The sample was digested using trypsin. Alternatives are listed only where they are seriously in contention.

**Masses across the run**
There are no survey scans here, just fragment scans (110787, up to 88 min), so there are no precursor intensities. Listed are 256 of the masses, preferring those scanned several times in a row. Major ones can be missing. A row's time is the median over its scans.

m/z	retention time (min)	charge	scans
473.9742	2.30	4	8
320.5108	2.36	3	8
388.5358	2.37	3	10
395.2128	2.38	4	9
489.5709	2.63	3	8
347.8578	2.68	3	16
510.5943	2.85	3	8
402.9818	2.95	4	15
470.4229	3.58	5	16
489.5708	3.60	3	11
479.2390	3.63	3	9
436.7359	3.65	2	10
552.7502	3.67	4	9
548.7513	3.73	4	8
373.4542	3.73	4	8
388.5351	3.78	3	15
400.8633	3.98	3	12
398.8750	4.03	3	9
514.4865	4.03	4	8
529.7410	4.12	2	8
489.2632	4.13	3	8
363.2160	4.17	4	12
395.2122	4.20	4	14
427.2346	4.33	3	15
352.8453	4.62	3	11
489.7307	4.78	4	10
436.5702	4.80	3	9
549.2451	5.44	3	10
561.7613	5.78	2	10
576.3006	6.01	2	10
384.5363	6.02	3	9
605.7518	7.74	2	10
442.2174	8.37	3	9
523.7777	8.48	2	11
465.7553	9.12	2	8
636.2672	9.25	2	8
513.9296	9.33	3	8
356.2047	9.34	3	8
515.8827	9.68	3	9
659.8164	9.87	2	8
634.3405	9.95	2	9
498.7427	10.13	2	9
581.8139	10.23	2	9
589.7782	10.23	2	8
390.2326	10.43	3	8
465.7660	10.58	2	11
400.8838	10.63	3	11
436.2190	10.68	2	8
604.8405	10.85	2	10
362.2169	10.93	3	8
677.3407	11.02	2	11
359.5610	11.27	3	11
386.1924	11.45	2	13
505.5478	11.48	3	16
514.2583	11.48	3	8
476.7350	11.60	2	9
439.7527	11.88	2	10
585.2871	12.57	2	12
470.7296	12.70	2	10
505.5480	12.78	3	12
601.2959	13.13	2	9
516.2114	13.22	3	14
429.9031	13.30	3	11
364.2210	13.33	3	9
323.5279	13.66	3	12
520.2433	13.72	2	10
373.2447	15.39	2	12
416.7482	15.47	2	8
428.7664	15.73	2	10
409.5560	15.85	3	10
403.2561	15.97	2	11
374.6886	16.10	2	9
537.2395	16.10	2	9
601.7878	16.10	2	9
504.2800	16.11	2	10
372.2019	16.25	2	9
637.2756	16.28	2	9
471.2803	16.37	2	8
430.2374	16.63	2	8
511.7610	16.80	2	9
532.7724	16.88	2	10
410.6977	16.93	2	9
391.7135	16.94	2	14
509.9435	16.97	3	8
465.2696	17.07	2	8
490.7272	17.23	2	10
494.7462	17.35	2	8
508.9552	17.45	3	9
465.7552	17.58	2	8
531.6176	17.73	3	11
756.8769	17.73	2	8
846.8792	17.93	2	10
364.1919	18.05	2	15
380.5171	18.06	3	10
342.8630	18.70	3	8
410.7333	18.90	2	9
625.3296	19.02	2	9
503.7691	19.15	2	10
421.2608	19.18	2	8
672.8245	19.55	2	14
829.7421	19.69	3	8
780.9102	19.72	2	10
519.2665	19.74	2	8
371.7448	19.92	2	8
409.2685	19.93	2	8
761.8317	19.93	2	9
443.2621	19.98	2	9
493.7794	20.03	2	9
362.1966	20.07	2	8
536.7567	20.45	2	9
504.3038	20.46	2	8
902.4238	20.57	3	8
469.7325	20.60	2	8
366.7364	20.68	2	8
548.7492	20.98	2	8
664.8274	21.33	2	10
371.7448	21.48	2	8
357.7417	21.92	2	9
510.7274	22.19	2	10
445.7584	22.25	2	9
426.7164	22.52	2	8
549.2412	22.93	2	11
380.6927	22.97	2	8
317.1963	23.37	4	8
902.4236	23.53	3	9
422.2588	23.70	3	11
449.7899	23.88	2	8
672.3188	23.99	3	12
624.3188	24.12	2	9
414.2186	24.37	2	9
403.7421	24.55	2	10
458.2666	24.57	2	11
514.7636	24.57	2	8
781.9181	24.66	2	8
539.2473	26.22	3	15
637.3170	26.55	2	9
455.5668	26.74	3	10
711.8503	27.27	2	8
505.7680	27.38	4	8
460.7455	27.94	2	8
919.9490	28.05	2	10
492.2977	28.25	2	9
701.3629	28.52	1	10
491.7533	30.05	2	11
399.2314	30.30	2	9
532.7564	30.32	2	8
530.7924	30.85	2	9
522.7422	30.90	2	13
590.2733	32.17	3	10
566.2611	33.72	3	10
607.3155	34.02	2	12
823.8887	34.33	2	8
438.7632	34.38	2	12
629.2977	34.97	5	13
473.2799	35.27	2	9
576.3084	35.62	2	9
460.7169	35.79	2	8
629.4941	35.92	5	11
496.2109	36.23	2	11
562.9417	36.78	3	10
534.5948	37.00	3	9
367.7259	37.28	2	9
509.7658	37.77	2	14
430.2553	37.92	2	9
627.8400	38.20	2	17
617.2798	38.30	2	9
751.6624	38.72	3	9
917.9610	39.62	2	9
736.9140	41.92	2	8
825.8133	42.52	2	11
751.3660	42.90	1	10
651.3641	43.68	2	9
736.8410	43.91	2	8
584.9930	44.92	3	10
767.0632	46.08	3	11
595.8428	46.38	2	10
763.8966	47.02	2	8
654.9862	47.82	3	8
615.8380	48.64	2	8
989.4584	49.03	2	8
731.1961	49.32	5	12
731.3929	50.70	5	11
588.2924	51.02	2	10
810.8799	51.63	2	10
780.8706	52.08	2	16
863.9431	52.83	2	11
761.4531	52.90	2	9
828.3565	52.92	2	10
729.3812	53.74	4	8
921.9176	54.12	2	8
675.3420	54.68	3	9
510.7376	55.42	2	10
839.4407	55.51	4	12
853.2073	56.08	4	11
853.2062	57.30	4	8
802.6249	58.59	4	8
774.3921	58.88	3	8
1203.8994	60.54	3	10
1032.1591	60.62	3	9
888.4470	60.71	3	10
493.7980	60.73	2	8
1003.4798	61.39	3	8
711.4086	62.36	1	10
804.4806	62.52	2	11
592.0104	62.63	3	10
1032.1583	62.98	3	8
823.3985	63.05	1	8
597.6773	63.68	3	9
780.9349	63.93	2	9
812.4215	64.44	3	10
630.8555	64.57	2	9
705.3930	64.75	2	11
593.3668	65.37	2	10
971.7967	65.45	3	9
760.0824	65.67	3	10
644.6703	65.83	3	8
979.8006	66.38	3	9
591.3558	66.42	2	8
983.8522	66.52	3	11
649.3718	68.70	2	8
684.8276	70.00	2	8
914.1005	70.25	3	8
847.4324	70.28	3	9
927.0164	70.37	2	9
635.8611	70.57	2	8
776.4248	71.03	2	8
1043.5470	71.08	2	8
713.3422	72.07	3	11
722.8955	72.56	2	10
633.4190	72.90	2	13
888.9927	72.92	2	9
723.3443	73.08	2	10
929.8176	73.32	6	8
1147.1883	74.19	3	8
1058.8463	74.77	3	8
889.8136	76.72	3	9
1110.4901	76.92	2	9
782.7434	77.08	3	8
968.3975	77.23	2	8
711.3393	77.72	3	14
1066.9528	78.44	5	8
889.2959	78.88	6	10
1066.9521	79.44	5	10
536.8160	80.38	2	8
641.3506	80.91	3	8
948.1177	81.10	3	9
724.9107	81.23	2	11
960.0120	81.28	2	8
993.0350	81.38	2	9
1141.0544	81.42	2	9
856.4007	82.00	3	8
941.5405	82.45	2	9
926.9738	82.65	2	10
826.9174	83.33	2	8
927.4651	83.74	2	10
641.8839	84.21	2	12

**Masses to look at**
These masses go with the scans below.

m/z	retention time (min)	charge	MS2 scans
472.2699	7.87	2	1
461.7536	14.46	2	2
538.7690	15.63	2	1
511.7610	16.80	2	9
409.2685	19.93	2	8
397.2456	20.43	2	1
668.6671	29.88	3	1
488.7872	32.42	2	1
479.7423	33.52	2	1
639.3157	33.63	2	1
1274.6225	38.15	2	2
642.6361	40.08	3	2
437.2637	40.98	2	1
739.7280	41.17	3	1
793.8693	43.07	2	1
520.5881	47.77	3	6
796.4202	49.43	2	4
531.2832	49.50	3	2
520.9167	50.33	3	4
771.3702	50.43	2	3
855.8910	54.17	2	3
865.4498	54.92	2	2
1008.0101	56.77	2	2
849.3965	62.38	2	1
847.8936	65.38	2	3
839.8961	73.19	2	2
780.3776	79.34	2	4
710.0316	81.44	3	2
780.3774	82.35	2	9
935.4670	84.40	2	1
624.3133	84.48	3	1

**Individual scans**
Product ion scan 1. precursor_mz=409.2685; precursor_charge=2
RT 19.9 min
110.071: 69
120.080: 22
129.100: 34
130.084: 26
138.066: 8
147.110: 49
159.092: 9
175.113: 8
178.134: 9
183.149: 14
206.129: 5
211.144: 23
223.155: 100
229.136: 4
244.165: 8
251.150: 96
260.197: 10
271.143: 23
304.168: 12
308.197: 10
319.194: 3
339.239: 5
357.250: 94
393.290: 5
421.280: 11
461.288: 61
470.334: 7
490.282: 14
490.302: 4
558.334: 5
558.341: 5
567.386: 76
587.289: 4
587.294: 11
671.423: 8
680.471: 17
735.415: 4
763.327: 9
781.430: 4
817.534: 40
Match: IPHIPKI
Chance of being right: 85%
Alternatives: other [15%]
Labelled peaks:
y(3)+	357.250
imm H	110.071
b(4)+	461.288
p+	817.534
b(2)+	211.144
a(2)+	183.149
y(2)+	260.197
y(4)+	470.334
y(3)-H2O+	339.239
b(5)+	558.341

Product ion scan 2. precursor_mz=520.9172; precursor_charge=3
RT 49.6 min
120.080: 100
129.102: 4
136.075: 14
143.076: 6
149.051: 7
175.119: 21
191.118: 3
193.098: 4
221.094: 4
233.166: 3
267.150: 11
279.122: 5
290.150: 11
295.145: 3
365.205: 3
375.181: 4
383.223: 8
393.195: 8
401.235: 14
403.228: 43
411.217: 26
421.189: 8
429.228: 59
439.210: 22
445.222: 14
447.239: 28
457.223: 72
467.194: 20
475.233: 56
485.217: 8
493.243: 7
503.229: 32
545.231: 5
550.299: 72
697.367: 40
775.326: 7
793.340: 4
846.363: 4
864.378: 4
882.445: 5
Match: LGYETN[+0.9840]GGAFFLDR
Chance of being right: 90%
Labelled peaks:
imm F	120.080
y(4)+	550.299
y(3)+	403.228
y(5)+	697.367
y(1)+	175.119
imm Y	136.075
int FF-CO	267.150
y(2)+	290.150
b(8)-H2O+	775.326
y(8)+	882.445
int GY-CO	193.098
b(9)-H2O+	846.363
int GY	221.094
b(8)+	793.340
b(9)+	864.378
int FF	295.145

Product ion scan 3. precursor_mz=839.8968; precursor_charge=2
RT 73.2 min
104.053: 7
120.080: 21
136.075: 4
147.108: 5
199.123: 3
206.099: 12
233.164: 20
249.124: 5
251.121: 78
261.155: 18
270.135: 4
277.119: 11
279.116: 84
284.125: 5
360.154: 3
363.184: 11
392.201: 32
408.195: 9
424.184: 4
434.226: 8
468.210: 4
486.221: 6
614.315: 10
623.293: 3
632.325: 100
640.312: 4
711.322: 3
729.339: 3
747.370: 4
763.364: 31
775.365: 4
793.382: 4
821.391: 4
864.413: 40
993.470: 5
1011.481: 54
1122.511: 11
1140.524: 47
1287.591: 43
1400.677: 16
Match: MFLFEFTMPTASEK
Chance of being right: 99%
Labelled peaks:
y(6)+	632.325
b(2)+	279.116
a(2)+	251.121
y(9)+	1011.481
y(10)+	1140.524
y(11)+	1287.591
y(8)+	864.413
b(3)+	392.201
y(7)+	763.364
imm F	120.080
y(12)+	1400.677
int FE	277.119
y(10)-H2O+	1122.511
y(3)+	363.184
y(6)-H2O+	614.315
y(4)+	434.226
imm M	104.053
int PTASE	486.221
y(9)-H2O+	993.470
int FT	249.124
int FEF	424.184

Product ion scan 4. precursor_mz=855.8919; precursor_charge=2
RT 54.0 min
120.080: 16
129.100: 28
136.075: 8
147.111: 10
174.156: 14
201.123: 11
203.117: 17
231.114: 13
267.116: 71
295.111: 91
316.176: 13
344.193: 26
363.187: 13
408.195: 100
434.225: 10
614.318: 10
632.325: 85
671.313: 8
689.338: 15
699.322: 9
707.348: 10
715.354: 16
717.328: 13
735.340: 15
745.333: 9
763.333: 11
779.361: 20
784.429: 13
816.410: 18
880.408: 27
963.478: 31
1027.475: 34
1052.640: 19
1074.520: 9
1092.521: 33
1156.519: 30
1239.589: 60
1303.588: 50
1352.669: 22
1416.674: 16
Compared with scan 3, the neutral mass is about 31.99 Da heavier. The peaks in common include scan 3's y(3)+, y(4)+ and y(6)+.
Match: M[+15.9949]FLFEFTM[+15.9949]PTASEK
Chance of being right: 99%
Labelled peaks:
b(3)+	408.195
b(2)+	295.111
y(6)+	632.325
a(2)+	267.116
y(11)-CH4SO+	1239.589
y(11)+	1303.588
y(9)+	1027.475
y(10)-CH4SO+	1092.521
y(9)-CH4SO+	963.478
y(10)+	1156.519
y(8)+	880.408
y(12)-CH4SO+	1352.669
y(7)+	779.361
y(8)-CH4SO+	816.410
imm F	120.080
y(12)+	1416.674
b(2)-CH4SO+	231.114
y(3)+	363.187
y(1)+	147.111
y(6)-H2O+	614.318
y(4)+	434.225

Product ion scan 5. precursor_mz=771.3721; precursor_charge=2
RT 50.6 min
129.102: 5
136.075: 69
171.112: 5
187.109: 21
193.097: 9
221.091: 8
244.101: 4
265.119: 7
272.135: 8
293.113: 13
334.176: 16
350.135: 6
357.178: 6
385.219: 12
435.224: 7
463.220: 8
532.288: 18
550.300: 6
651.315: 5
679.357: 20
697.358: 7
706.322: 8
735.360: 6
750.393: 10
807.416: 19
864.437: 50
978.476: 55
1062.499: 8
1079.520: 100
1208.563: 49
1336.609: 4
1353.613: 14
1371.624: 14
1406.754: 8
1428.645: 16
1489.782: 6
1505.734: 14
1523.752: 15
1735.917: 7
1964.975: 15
Match: no peptide assigned

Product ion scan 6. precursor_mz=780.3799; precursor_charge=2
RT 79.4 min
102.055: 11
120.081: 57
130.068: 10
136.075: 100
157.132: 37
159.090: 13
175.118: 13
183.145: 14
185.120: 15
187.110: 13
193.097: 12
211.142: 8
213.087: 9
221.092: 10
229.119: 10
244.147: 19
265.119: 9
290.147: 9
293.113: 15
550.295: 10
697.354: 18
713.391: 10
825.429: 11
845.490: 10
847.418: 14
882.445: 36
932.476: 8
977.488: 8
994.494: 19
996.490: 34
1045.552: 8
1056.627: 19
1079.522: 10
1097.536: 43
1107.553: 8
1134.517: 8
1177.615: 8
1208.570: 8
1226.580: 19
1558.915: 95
Relative to scan 2, the neutral mass is about 0.98 Da lighter. Recurring here: scan 2's y(1)+, y(2)+, y(4)+ and y(8)+.
Match: LGYETNGGAFFLDR
Chance of being right: 99%
Labelled peaks:
imm Y	136.075
imm F	120.081
y(10)+	1097.536
y(8)+	882.445
y(9)+	996.490
y(11)+	1226.580
int YE	293.113
y(1)+	175.118
int GY-CO	193.097
y(7)+	825.429
imm E	102.055
y(10)-H2O+	1079.522
int LD	229.119
int GY	221.092
y(4)+	550.295
y(2)+	290.147
int YE-CO	265.119
y(11)-H2O+	1208.570

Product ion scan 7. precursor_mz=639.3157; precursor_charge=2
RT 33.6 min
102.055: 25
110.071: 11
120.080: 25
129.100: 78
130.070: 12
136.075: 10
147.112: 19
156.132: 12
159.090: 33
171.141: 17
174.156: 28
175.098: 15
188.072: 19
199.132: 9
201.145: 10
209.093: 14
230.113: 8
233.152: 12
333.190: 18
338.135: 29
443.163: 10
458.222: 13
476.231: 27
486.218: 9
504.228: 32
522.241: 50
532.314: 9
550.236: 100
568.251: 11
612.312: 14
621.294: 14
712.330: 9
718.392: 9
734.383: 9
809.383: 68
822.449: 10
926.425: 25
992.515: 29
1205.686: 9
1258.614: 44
Match: QPELPYSEWK isolated at M+1
Chance of being right: 85%
Alternatives: other [15%]
Labelled peaks:
y(6)+	809.383
imm W	159.090
b(3)-NH3+	338.135
imm E	102.055
b(8)-H2O+	926.425
y(1)+	147.112
y(2)+	333.190
b(2)-NH3+	209.093
imm Y	136.075
y(5)+	712.330

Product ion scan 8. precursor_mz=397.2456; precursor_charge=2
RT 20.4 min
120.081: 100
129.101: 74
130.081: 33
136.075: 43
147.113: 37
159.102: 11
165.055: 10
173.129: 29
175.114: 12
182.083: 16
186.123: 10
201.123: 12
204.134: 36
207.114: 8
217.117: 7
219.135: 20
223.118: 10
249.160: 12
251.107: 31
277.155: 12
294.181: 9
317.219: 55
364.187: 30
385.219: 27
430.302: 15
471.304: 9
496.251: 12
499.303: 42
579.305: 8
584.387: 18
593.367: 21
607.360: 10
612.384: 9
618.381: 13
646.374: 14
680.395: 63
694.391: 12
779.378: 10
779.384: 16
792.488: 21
Match: ISYIIGK
Chance of being right: 95%
Labelled peaks:
y(1)-H2O+	129.101
y(6)+	680.395
y(3)+	317.219
imm Y	136.075
y(1)+	147.113
y(2)+	204.134
b(3)+	364.187
a(2)+	173.129
y(5)+	593.367
y(4)+	430.302
b(2)+	201.123
y(2)-H2O+	186.123

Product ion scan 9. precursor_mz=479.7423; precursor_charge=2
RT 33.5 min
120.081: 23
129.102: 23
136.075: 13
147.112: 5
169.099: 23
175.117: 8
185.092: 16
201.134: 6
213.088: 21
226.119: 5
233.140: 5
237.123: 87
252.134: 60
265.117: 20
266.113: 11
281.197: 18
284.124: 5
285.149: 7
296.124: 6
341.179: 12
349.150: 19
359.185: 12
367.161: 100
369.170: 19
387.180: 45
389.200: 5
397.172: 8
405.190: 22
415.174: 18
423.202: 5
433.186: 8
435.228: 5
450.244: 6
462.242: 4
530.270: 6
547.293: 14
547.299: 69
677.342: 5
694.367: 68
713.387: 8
Match: TYFPQFR
Chance of being right: 95%
Labelled peaks:
a(2)+	237.123
y(4)+	547.299
y(5)+	694.367
imm F	120.081
b(2)+	265.117
imm Y	136.075
y(1)+	175.117
y(3)+	450.244
y(4)-NH3+	530.270
y(5)-NH3+	677.342

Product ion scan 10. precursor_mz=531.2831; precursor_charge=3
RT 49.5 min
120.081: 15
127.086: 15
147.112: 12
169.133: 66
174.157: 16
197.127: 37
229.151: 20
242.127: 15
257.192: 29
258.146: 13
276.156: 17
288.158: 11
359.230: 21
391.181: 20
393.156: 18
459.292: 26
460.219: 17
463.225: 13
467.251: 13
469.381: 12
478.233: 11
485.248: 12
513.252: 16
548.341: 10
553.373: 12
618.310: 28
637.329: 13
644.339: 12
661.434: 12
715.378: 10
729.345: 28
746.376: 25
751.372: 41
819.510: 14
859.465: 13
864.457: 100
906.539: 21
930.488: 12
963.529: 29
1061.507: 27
Match: TGTFAIAALQNIDEK
Chance of being right: 99%
Labelled peaks:
y(6)-NH3+	729.345
y(5)+	618.310
y(6)+	746.376
y(3)+	391.181
y(2)+	276.156
b(5)-H2O+	460.219
imm F	120.081
y(2)-H2O+	258.146
y(7)+	859.465
y(8)+	930.488
b(7)-H2O+	644.339
y(1)+	147.112
b(5)+	478.233
b(8)-H2O+	715.378

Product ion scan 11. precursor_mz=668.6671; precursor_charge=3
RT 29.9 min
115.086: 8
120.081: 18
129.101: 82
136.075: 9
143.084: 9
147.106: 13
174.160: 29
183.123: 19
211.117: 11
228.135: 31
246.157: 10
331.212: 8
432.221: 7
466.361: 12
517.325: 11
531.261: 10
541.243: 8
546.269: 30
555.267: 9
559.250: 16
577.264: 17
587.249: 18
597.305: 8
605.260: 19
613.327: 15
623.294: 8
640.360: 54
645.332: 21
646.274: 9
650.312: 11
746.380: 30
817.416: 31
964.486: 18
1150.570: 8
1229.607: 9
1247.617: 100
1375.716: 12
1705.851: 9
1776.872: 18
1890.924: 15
Match: LNADSQKPWFATVNGEAR
Chance of being right: 99%
Labelled peaks:
y(11)+	1247.617
y(8)+	817.416
b(2)+	228.135
y(7)+	746.380
y(5)+	546.269
y(6)+	645.332
imm F	120.081
y(16)+	1776.872
y(9)+	964.486
y(17)+	1890.924
y(12)+	1375.716
y(2)+	246.157
y(15)+	1705.851
y(11)-H2O+	1229.607
y(10)+	1150.570
y(4)+	432.221

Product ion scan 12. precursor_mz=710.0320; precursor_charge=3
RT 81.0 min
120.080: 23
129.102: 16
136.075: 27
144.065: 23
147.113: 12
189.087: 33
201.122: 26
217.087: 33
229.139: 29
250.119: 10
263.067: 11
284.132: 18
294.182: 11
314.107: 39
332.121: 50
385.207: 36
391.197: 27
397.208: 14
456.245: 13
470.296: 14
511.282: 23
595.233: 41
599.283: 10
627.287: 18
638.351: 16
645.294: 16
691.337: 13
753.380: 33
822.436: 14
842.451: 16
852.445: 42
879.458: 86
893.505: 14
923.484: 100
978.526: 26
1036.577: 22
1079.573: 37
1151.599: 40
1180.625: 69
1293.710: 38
Match: DTDILNYLTTVGLFDDGKK
Chance of being right: 90%
Labelled peaks:
y(8)+	879.458
y(11)+	1180.625
y(12)+	1293.710
y(10)+	1079.573
a(2)+	189.087
int LNY	391.197
imm Y	136.075
y(9)+	978.526
imm F	120.080
y(1)-H2O+	129.102
y(15)++	842.451
y(12)-H2O++	638.351
y(7)+	822.436
y(6)-H2O+	691.337
int DILN	456.245
y(1)+	147.113

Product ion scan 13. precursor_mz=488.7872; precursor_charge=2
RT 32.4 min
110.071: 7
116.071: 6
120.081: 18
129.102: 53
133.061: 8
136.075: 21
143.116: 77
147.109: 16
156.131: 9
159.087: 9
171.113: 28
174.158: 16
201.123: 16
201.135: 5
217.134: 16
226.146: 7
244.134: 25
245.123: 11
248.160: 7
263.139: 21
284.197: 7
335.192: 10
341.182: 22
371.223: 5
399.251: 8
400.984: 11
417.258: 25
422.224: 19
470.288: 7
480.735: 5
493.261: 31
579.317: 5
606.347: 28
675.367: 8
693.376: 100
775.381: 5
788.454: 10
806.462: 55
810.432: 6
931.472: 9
Match: GLLSLASSTK
Chance of being right: 99%
Labelled peaks:
y(7)+	693.376
a(2)+	143.116
y(8)+	806.462
y(1)-H2O+	129.102
y(5)+	493.261
b(2)+	171.113
y(6)+	606.347
y(4)+	422.224
int LS	201.123
y(3)+	335.192
y(8)-H2O+	788.454
y(7)-H2O+	675.367
y(2)+	248.160
b(3)+	284.197

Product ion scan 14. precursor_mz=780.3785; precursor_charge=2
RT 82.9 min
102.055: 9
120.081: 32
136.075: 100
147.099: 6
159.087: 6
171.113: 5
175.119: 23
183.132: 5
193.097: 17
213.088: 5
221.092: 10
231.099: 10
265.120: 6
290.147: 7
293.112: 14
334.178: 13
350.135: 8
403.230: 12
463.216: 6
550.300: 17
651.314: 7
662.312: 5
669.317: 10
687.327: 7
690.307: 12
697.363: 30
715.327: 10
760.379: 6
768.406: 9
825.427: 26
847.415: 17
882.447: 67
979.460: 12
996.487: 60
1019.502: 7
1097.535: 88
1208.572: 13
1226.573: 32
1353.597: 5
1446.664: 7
The same precursor as scan 6, but 3 min later. Recurring here: that scan's y(1)+, y(2)+, y(4)+, y(7)+, y(8)+, y(9)+, y(10)+ and y(11)+.
Match: LGYETNGGAFFLDR
Chance of being right: 99%
Labelled peaks:
imm Y	136.075
y(10)+	1097.535
y(8)+	882.447
y(9)+	996.487
imm F	120.081
y(11)+	1226.573
y(5)+	697.363
y(7)+	825.427
y(1)+	175.119
int GY-CO	193.097
y(4)+	550.300
int YE	293.112
y(11)-H2O+	1208.572
b(3)+	334.178
y(3)+	403.230
y(9)-NH3+	979.460
int ET	231.099
int GY	221.092
y(13)-NH3++	715.327
y(6)+	768.406
imm E	102.055
int GYE	350.135
y(13)+	1446.664
y(2)+	290.147
int YE-CO	265.120
b(4)+	463.216
int ET-H2O	213.088
b(2)+	171.113

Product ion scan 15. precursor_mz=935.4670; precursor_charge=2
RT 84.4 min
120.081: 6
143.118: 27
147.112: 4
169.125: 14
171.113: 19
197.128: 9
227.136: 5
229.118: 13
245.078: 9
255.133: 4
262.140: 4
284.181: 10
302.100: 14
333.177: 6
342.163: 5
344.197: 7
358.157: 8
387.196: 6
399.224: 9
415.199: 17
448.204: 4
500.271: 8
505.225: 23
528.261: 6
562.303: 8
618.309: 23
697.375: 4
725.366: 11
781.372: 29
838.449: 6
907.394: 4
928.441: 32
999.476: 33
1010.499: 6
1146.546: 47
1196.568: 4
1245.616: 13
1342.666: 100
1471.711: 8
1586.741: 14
Match: GLLDEPVFAFYLGDADK
Chance of being right: 99%
Labelled peaks:
y(12)+	1342.666
y(10)+	1146.546
y(9)+	999.476
y(8)+	928.441
y(7)+	781.372
a(2)+	143.118
y(6)+	618.309
y(5)+	505.225
b(2)+	171.113
int DAD	302.100
y(14)+	1586.741
int LD	229.118
y(11)+	1245.616
int PVFAFY	725.366
b(4)+	399.224
int PV	197.128
int DE	245.078
y(13)+	1471.711
int PVFAF	562.303
a(5)+	500.271
int PVF	344.197
y(3)+	333.177
imm F	120.081
b(5)+	528.261
y(4)+	448.204
y(1)+	147.112
y(2)+	262.140

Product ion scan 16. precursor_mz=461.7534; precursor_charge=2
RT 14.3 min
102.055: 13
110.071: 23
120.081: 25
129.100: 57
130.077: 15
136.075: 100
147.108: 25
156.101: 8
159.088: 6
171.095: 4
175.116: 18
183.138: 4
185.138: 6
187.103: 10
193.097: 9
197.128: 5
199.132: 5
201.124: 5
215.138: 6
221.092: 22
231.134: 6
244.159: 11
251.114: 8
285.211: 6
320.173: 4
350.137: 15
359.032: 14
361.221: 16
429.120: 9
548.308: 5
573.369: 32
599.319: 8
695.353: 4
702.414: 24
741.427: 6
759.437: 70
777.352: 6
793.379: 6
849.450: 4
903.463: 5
Match: YGEIVSVR
Chance of being right: 99%
Labelled peaks:
imm Y	136.075
y(7)+	759.437
y(5)+	573.369
y(6)+	702.414
b(2)+	221.092
y(1)+	175.116
y(3)+	361.221
b(3)+	350.137
imm E	102.055
a(2)+	193.097
y(7)-H2O+	741.427

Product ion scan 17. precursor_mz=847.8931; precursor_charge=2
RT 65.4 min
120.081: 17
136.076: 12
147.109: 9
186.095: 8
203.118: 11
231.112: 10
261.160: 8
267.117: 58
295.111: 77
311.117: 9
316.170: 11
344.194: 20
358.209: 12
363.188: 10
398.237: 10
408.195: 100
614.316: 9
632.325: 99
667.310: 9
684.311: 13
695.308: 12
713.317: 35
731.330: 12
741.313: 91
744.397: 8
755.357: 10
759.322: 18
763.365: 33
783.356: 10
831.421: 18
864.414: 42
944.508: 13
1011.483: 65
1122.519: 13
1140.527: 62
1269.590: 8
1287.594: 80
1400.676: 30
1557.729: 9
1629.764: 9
Compared with scan 4, this peptide measures about 16.00 Da lighter. The peaks in common include scan 4's b(2)+, b(3)+, y(3)+ and y(6)+. Shifted by that mass: scan 4's y(7)+ to 763.365, y(8)+ to 864.414, y(9)+ to 1011.483, y(10)+ to 1140.527, y(11)+ to 1287.594.
Match: M[+15.9949]FLFEFTMPTASEK
Chance of being right: 99%
Labelled peaks:
b(3)+	408.195
y(6)+	632.325
y(11)+	1287.594
b(2)+	295.111
y(9)+	1011.483
y(10)+	1140.527
a(2)+	267.117
y(8)+	864.414
y(7)+	763.365
y(12)+	1400.676
b(3)-CH4SO+	344.194
imm F	120.081
y(10)-H2O+	1122.519
b(5)+	684.311
y(3)+	363.188
b(2)-CH4SO+	231.112
y(6)-H2O+	614.316
int FL	261.160
y(11)-H2O+	1269.590

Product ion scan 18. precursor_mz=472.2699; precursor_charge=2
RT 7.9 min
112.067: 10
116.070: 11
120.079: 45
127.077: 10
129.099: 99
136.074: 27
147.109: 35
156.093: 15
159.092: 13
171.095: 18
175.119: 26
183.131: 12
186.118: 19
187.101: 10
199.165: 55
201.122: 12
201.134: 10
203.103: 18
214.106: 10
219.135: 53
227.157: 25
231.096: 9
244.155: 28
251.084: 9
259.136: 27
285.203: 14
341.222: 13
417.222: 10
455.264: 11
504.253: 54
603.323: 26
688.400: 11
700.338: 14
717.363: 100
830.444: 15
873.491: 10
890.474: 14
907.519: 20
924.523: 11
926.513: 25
Match: LLNVSGNAR
Chance of being right: 99%
Labelled peaks:
y(7)+	717.363
y(5)+	504.253
y(1)+	175.119
y(6)+	603.323
y(8)+	830.444
y(7)-NH3+	700.338
b(3)+	341.222
y(4)+	417.222

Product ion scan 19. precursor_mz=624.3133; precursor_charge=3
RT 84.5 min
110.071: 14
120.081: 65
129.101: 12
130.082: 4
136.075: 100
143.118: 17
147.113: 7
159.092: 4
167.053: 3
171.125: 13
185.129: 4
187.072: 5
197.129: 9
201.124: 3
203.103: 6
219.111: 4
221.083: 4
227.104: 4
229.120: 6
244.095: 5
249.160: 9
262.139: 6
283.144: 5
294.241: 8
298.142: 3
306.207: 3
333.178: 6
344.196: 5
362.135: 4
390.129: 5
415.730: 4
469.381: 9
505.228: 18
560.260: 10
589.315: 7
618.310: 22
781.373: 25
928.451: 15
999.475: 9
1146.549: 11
Match: GLLDEPVFAFYLGDADK isolated at M+1
Chance of being right: 99%
Labelled peaks:
imm Y	136.075
imm F	120.081
y(7)+	781.373
y(6)+	618.310
y(5)+	505.228
a(2)+	143.118
y(8)+	928.451
y(1)-H2O+	129.101
y(10)+	1146.549
int PV	197.129
y(9)+	999.475
y(1)+	147.113
int LD	229.120
y(2)+	262.139
y(3)+	333.178
int GDA	244.095
int DA	187.072
int PVF	344.196
int EP	227.104
int FA	219.111
int LD-CO	201.124

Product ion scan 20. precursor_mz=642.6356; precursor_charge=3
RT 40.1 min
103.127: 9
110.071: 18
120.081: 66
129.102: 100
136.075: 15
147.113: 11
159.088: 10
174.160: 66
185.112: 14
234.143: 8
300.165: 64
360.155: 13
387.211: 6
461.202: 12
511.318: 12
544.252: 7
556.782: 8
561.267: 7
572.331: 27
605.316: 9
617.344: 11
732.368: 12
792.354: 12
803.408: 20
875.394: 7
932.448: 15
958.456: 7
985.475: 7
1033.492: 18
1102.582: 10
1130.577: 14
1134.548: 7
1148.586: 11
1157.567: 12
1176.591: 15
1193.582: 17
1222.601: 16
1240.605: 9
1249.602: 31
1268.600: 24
Match: TPFDPSFTTEADFHVSK
Chance of being right: 99%
Labelled peaks:
y(1)-H2O+	129.102
imm F	120.081
y(5)-H2O++	300.165
y(7)+	803.408
y(9)+	1033.492
imm H	110.071
y(8)+	932.448
int PFD	360.155
b(7)+	792.354
y(6)+	732.368
b(4)+	461.202
y(1)+	147.113
y(5)+	617.344
y(2)+	234.143
y(10)+	1134.548
b(8)-H2O+	875.394

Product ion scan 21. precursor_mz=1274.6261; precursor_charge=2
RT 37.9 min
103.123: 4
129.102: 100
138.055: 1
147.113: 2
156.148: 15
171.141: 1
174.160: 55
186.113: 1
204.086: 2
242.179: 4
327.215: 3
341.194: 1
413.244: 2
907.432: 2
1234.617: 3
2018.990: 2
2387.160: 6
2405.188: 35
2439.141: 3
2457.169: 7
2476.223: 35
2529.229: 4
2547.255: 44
Match: unassigned

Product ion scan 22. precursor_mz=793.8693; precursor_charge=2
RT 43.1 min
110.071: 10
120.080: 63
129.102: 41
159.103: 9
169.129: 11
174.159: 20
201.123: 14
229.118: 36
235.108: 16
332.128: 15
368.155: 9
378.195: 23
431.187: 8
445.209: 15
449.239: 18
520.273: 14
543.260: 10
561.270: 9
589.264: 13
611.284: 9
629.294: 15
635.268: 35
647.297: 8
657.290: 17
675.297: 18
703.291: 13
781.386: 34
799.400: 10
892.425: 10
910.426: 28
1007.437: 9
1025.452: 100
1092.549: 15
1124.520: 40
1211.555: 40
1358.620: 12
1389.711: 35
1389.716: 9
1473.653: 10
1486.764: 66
Match: IDFSVDEFNAASGSK
Chance of being right: 99%
Labelled peaks:
y(10)+	1025.452
imm F	120.080
y(1)-H2O+	129.102
y(12)+	1211.555
y(11)+	1124.520
b(2)+	229.118
y(8)+	781.386
y(9)+	910.426
y(4)+	378.195
y(5)+	449.239
int FS	235.108
b(4)-H2O+	445.209
a(2)+	201.123
y(6)+	520.273
y(13)+	1358.620
y(9)-H2O+	892.425
y(14)+	1473.653
y(10)-H2O+	1007.437

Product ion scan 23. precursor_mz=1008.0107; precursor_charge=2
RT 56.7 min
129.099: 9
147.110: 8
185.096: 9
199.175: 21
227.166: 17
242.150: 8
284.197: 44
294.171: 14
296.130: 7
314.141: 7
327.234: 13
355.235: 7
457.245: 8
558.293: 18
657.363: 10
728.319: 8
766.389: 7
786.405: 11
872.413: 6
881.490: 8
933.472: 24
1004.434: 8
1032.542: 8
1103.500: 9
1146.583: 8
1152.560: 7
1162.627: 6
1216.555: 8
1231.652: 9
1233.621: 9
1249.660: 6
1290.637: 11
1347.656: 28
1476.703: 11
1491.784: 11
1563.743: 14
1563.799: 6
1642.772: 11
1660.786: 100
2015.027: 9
Match: LLGAPSEGGSNVFEVTYFK
Chance of being right: 99%
Labelled peaks:
y(15)+	1660.786
b(3)+	284.197
y(12)+	1347.656
y(7)+	933.472
y(4)+	558.293
y(14)+	1563.743
y(15)-H2O+	1642.772
y(6)+	786.405
y(13)+	1476.703
y(11)+	1290.637
y(5)+	657.363
p+	2015.027
y(10)+	1233.621
y(8)+	1032.542
int LGA	242.150
y(3)+	457.245
y(9)+	1146.583
b(4)+	355.235
Probably co-isolated: APEALFHPSVLSLEAAGIDQTTYNSIM[+15.9949]K, 3+, precursor 1007.17. Ions: b(7)+ 766.389, y(7)+ 872.413, b(11)+ 1162.627, y(10)+ 1216.555, b(12)+ 1249.660, b(14)+ 1491.784

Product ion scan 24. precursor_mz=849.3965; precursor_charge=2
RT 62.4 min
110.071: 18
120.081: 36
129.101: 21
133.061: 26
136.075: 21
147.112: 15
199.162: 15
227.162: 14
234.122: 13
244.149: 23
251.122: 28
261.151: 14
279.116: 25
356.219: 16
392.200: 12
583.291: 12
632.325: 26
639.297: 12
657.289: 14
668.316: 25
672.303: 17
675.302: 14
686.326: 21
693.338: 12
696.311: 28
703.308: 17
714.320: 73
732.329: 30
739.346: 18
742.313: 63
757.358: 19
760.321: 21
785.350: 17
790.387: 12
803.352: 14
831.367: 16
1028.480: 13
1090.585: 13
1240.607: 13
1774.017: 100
Match: MFLFEFTM[+15.9949]PTASEK isolated at M+3
Chance of being right: 65%
Alternatives: other [35%]
Labelled peaks:
imm F	120.081
a(2)+	251.122
y(6)+	632.325
b(2)+	279.116
b(5)+	668.316
y(1)-H2O+	129.101
y(1)+	147.112
b(3)+	392.200

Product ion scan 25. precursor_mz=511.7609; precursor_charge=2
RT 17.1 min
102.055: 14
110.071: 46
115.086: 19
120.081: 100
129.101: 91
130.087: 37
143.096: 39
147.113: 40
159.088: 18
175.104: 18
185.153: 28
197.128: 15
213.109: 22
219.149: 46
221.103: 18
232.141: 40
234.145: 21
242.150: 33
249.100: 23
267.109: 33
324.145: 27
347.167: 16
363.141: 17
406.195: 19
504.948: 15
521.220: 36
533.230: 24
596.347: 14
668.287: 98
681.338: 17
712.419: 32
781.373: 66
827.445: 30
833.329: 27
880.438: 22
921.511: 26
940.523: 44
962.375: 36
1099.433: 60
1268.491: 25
Match: AAVIFN[+0.9840]GSDK
Chance of being right: 99%
Labelled peaks:
imm F	120.081
y(6)+	668.287
y(1)-H2O+	129.101
y(7)+	781.373
y(1)+	147.113
y(1)-NH3+	130.087
y(5)+	521.220
b(3)+	242.150
y(8)+	880.438
y(4)+	406.195
a(2)+	115.086

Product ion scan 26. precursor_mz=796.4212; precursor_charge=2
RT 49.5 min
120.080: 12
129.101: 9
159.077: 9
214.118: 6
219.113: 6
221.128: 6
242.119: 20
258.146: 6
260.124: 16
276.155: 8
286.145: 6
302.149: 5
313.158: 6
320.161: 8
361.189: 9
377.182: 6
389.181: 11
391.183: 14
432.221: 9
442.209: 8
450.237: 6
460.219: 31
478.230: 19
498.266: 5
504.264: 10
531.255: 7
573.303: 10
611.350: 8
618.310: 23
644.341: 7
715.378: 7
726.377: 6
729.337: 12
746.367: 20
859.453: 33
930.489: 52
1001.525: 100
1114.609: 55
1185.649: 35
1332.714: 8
Same neutral mass as scan 10, in a different charge state and at about the same time. The peaks in common include scan 10's b(5)+, y(2)+, y(3)+, y(5)+, y(6)+, y(7)+ and y(8)+.
Match: TGTFAIAALQNIDEK
Chance of being right: 99%
Labelled peaks:
y(9)+	1001.525
y(10)+	1114.609
y(8)+	930.489
y(11)+	1185.649
y(7)+	859.453
b(5)-H2O+	460.219
y(5)+	618.310
y(6)+	746.367
b(5)+	478.230
b(3)+	260.124
y(3)+	391.183
y(6)-NH3+	729.337
imm F	120.080
b(4)-H2O+	389.181
b(6)-H2O+	573.303
y(4)+	504.264
y(1)-H2O+	129.101
b(2)+	159.077
y(12)+	1332.714
y(2)+	276.155
int TFA	320.161
b(8)-H2O+	715.378
b(7)-H2O+	644.341
int FA	219.113
int GTFA	377.182
y(2)-H2O+	258.146
a(5)+	450.237
int TFA-H2O	302.149

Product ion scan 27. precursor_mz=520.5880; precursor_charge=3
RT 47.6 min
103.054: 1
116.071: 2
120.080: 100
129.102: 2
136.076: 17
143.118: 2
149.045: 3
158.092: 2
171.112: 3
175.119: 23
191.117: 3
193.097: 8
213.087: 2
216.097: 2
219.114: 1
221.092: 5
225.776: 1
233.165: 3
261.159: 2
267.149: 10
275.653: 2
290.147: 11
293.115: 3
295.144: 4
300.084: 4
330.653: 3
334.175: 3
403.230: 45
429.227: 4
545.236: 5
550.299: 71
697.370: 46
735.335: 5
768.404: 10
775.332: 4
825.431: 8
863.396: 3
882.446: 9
Same neutral mass as scan 14, at another charge, but 35 min earlier. Recurring here: that scan's y(1)+, y(2)+, y(3)+, y(4)+, y(5)+, y(6)+, y(7)+ and y(8)+.
Match: LGYETNGGAFFLDR
Chance of being right: 99%
Labelled peaks:
imm F	120.080
y(4)+	550.299
y(5)+	697.370
y(3)+	403.230
y(1)+	175.119
imm Y	136.076
y(2)+	290.147
int FF-CO	267.149
y(6)+	768.404
y(8)+	882.446
y(7)+	825.431
int GY-CO	193.097
b(7)+	735.335
int GY	221.092
int FF	295.144
b(8)-NH3+	775.332
int FL-CO	233.165
int AF-CO	191.117
int YE	293.115
b(9)+	863.396
b(3)+	334.175
b(2)+	171.112
a(2)+	143.118
y(1)-NH3+	158.092
int FL	261.159
int TN	216.097
y(4)++	275.653
int AF	219.114

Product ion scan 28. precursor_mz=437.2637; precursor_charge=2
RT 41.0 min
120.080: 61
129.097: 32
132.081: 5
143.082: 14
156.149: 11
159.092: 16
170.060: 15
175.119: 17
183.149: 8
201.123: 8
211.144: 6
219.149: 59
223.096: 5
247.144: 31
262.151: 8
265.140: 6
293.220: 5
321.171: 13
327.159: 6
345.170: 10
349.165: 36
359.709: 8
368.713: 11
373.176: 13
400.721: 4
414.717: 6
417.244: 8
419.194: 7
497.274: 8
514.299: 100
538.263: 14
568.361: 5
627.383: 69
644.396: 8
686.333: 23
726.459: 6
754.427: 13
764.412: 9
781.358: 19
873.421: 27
Match: FVLPIER
Chance of being right: 99%
Labelled peaks:
y(4)+	514.299
y(5)+	627.383
imm F	120.080
a(2)+	219.149
b(2)+	247.144
y(1)+	175.119
y(3)+	417.244
y(4)-NH3+	497.274
int LP-CO	183.149
int LP	211.144
y(6)+	726.459

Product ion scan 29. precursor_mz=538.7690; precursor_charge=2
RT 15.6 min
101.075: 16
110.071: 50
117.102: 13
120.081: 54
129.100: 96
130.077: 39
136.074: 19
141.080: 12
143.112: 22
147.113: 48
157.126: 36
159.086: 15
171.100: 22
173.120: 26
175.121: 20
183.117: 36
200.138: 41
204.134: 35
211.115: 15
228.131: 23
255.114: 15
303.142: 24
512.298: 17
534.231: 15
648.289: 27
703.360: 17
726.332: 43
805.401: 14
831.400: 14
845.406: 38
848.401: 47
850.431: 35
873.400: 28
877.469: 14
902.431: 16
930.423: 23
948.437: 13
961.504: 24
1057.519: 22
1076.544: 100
Match: DRPNWGFGK
Chance of being right: 99%
Labelled peaks:
imm F	120.081
y(1)+	147.113
b(6)+	726.332
a(7)+	845.406
y(2)+	204.134
b(7)+	873.400
y(8)+	961.504
b(8)+	930.423
a(8)+	902.431
y(7)+	805.401

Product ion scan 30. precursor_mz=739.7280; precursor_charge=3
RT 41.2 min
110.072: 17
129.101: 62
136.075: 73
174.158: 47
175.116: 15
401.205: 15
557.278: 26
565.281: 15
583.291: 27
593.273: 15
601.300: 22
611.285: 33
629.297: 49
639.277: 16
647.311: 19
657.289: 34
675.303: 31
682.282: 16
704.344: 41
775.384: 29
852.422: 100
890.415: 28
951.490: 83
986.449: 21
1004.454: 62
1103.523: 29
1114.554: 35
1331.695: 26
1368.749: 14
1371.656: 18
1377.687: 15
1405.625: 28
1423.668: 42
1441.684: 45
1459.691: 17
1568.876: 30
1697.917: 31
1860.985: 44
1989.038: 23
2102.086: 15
Match: LNQYESIELTRPLLQQDR isolated at M+1
Chance of being right: 50%
Alternatives: other [50%]
Labelled peaks:
imm Y	136.075
y(15)+	1860.985
y(14)+	1697.917
y(13)+	1568.876
y(16)+	1989.038
y(1)+	175.116
y(11)+	1368.749

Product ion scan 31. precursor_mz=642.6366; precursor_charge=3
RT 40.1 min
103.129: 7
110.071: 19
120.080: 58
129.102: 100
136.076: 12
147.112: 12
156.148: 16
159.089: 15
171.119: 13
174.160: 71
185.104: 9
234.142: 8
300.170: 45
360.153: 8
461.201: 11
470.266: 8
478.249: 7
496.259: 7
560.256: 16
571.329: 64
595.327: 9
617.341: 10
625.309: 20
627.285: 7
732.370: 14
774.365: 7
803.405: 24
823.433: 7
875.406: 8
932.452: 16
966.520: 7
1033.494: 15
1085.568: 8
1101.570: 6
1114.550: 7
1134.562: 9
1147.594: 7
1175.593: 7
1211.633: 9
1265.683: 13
Same precursor as scan 20 and at about the same time. Shared peaks include that scan's y(1)+, y(2)+, y(5)+, y(6)+, y(7)+, y(8)+, y(9)+ and y(10)+.
Match: TPFDPSFTTEADFHVSK
Chance of being right: 99%
Labelled peaks:
y(1)-H2O+	129.102
imm F	120.080
y(5)-H2O++	300.170
y(7)+	803.405
imm H	110.071
y(8)+	932.452
y(9)+	1033.494
y(6)+	732.370
y(1)+	147.112
b(4)+	461.201
y(5)+	617.341
y(10)+	1134.562
y(4)+	470.266
y(2)+	234.142
int PFD	360.153
b(8)-H2O+	875.406
b(6)-H2O+	627.285

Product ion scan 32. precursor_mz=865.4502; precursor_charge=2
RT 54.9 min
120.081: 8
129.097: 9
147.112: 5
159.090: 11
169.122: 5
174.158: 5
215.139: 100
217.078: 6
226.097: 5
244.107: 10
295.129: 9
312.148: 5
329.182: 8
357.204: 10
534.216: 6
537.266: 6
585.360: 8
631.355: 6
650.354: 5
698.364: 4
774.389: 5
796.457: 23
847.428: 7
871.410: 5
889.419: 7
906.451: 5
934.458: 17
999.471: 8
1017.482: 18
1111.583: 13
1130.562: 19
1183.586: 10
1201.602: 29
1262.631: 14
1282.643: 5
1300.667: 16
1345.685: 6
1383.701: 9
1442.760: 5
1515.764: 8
Match: ENLFFTHQLAVTNPV
Chance of being right: 99%
Labelled peaks:
y(2)+	215.139
b(10)+	1201.602
b(9)+	1130.562
b(8)+	1017.482
b(11)+	1300.667
b(10)-H2O+	1183.586
b(12)-H2O+	1383.701
y(3)+	329.182
b(13)+	1515.764
b(8)-H2O+	999.471
imm F	120.081
b(7)+	889.419
b(7)-H2O+	871.410

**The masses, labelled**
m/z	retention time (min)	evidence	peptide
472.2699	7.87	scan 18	LLNVSGNAR
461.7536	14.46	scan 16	YGEIVSVR
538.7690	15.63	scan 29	DRPNWGFGK
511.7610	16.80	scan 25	AAVIFN[+0.9840]GSDK
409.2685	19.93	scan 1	IPHIPKI
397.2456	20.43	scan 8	ISYIIGK
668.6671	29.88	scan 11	LNADSQKPWFATVNGEAR
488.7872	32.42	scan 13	GLLSLASSTK
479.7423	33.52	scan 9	TYFPQFR
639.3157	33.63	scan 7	QPELPYSEWK isolated at M+1
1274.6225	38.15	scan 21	unknown
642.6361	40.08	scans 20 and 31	TPFDPSFTTEADFHVSK
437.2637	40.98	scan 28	FVLPIER
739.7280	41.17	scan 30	LNQYESIELTRPLLQQDR isolated at M+1 (uncertain)
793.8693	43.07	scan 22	IDFSVDEFNAASGSK
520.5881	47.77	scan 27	LGYETNGGAFFLDR
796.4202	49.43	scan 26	TGTFAIAALQNIDEK
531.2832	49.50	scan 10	TGTFAIAALQNIDEK
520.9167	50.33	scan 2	LGYETN[+0.9840]GGAFFLDR
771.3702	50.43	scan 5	unknown
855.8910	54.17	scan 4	M[+15.9949]FLFEFTM[+15.9949]PTASEK
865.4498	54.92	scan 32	ENLFFTHQLAVTNPV
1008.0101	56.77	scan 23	LLGAPSEGGSNVFEVTYFK
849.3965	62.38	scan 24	MFLFEFTM[+15.9949]PTASEK isolated at M+3 (uncertain)
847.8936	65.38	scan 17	M[+15.9949]FLFEFTMPTASEK
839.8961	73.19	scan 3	MFLFEFTMPTASEK
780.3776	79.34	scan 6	LGYETNGGAFFLDR
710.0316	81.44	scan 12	DTDILNYLTTVGLFDDGKK
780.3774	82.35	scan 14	LGYETNGGAFFLDR
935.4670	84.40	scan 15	GLLDEPVFAFYLGDADK
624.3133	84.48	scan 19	GLLDEPVFAFYLGDADK isolated at M+1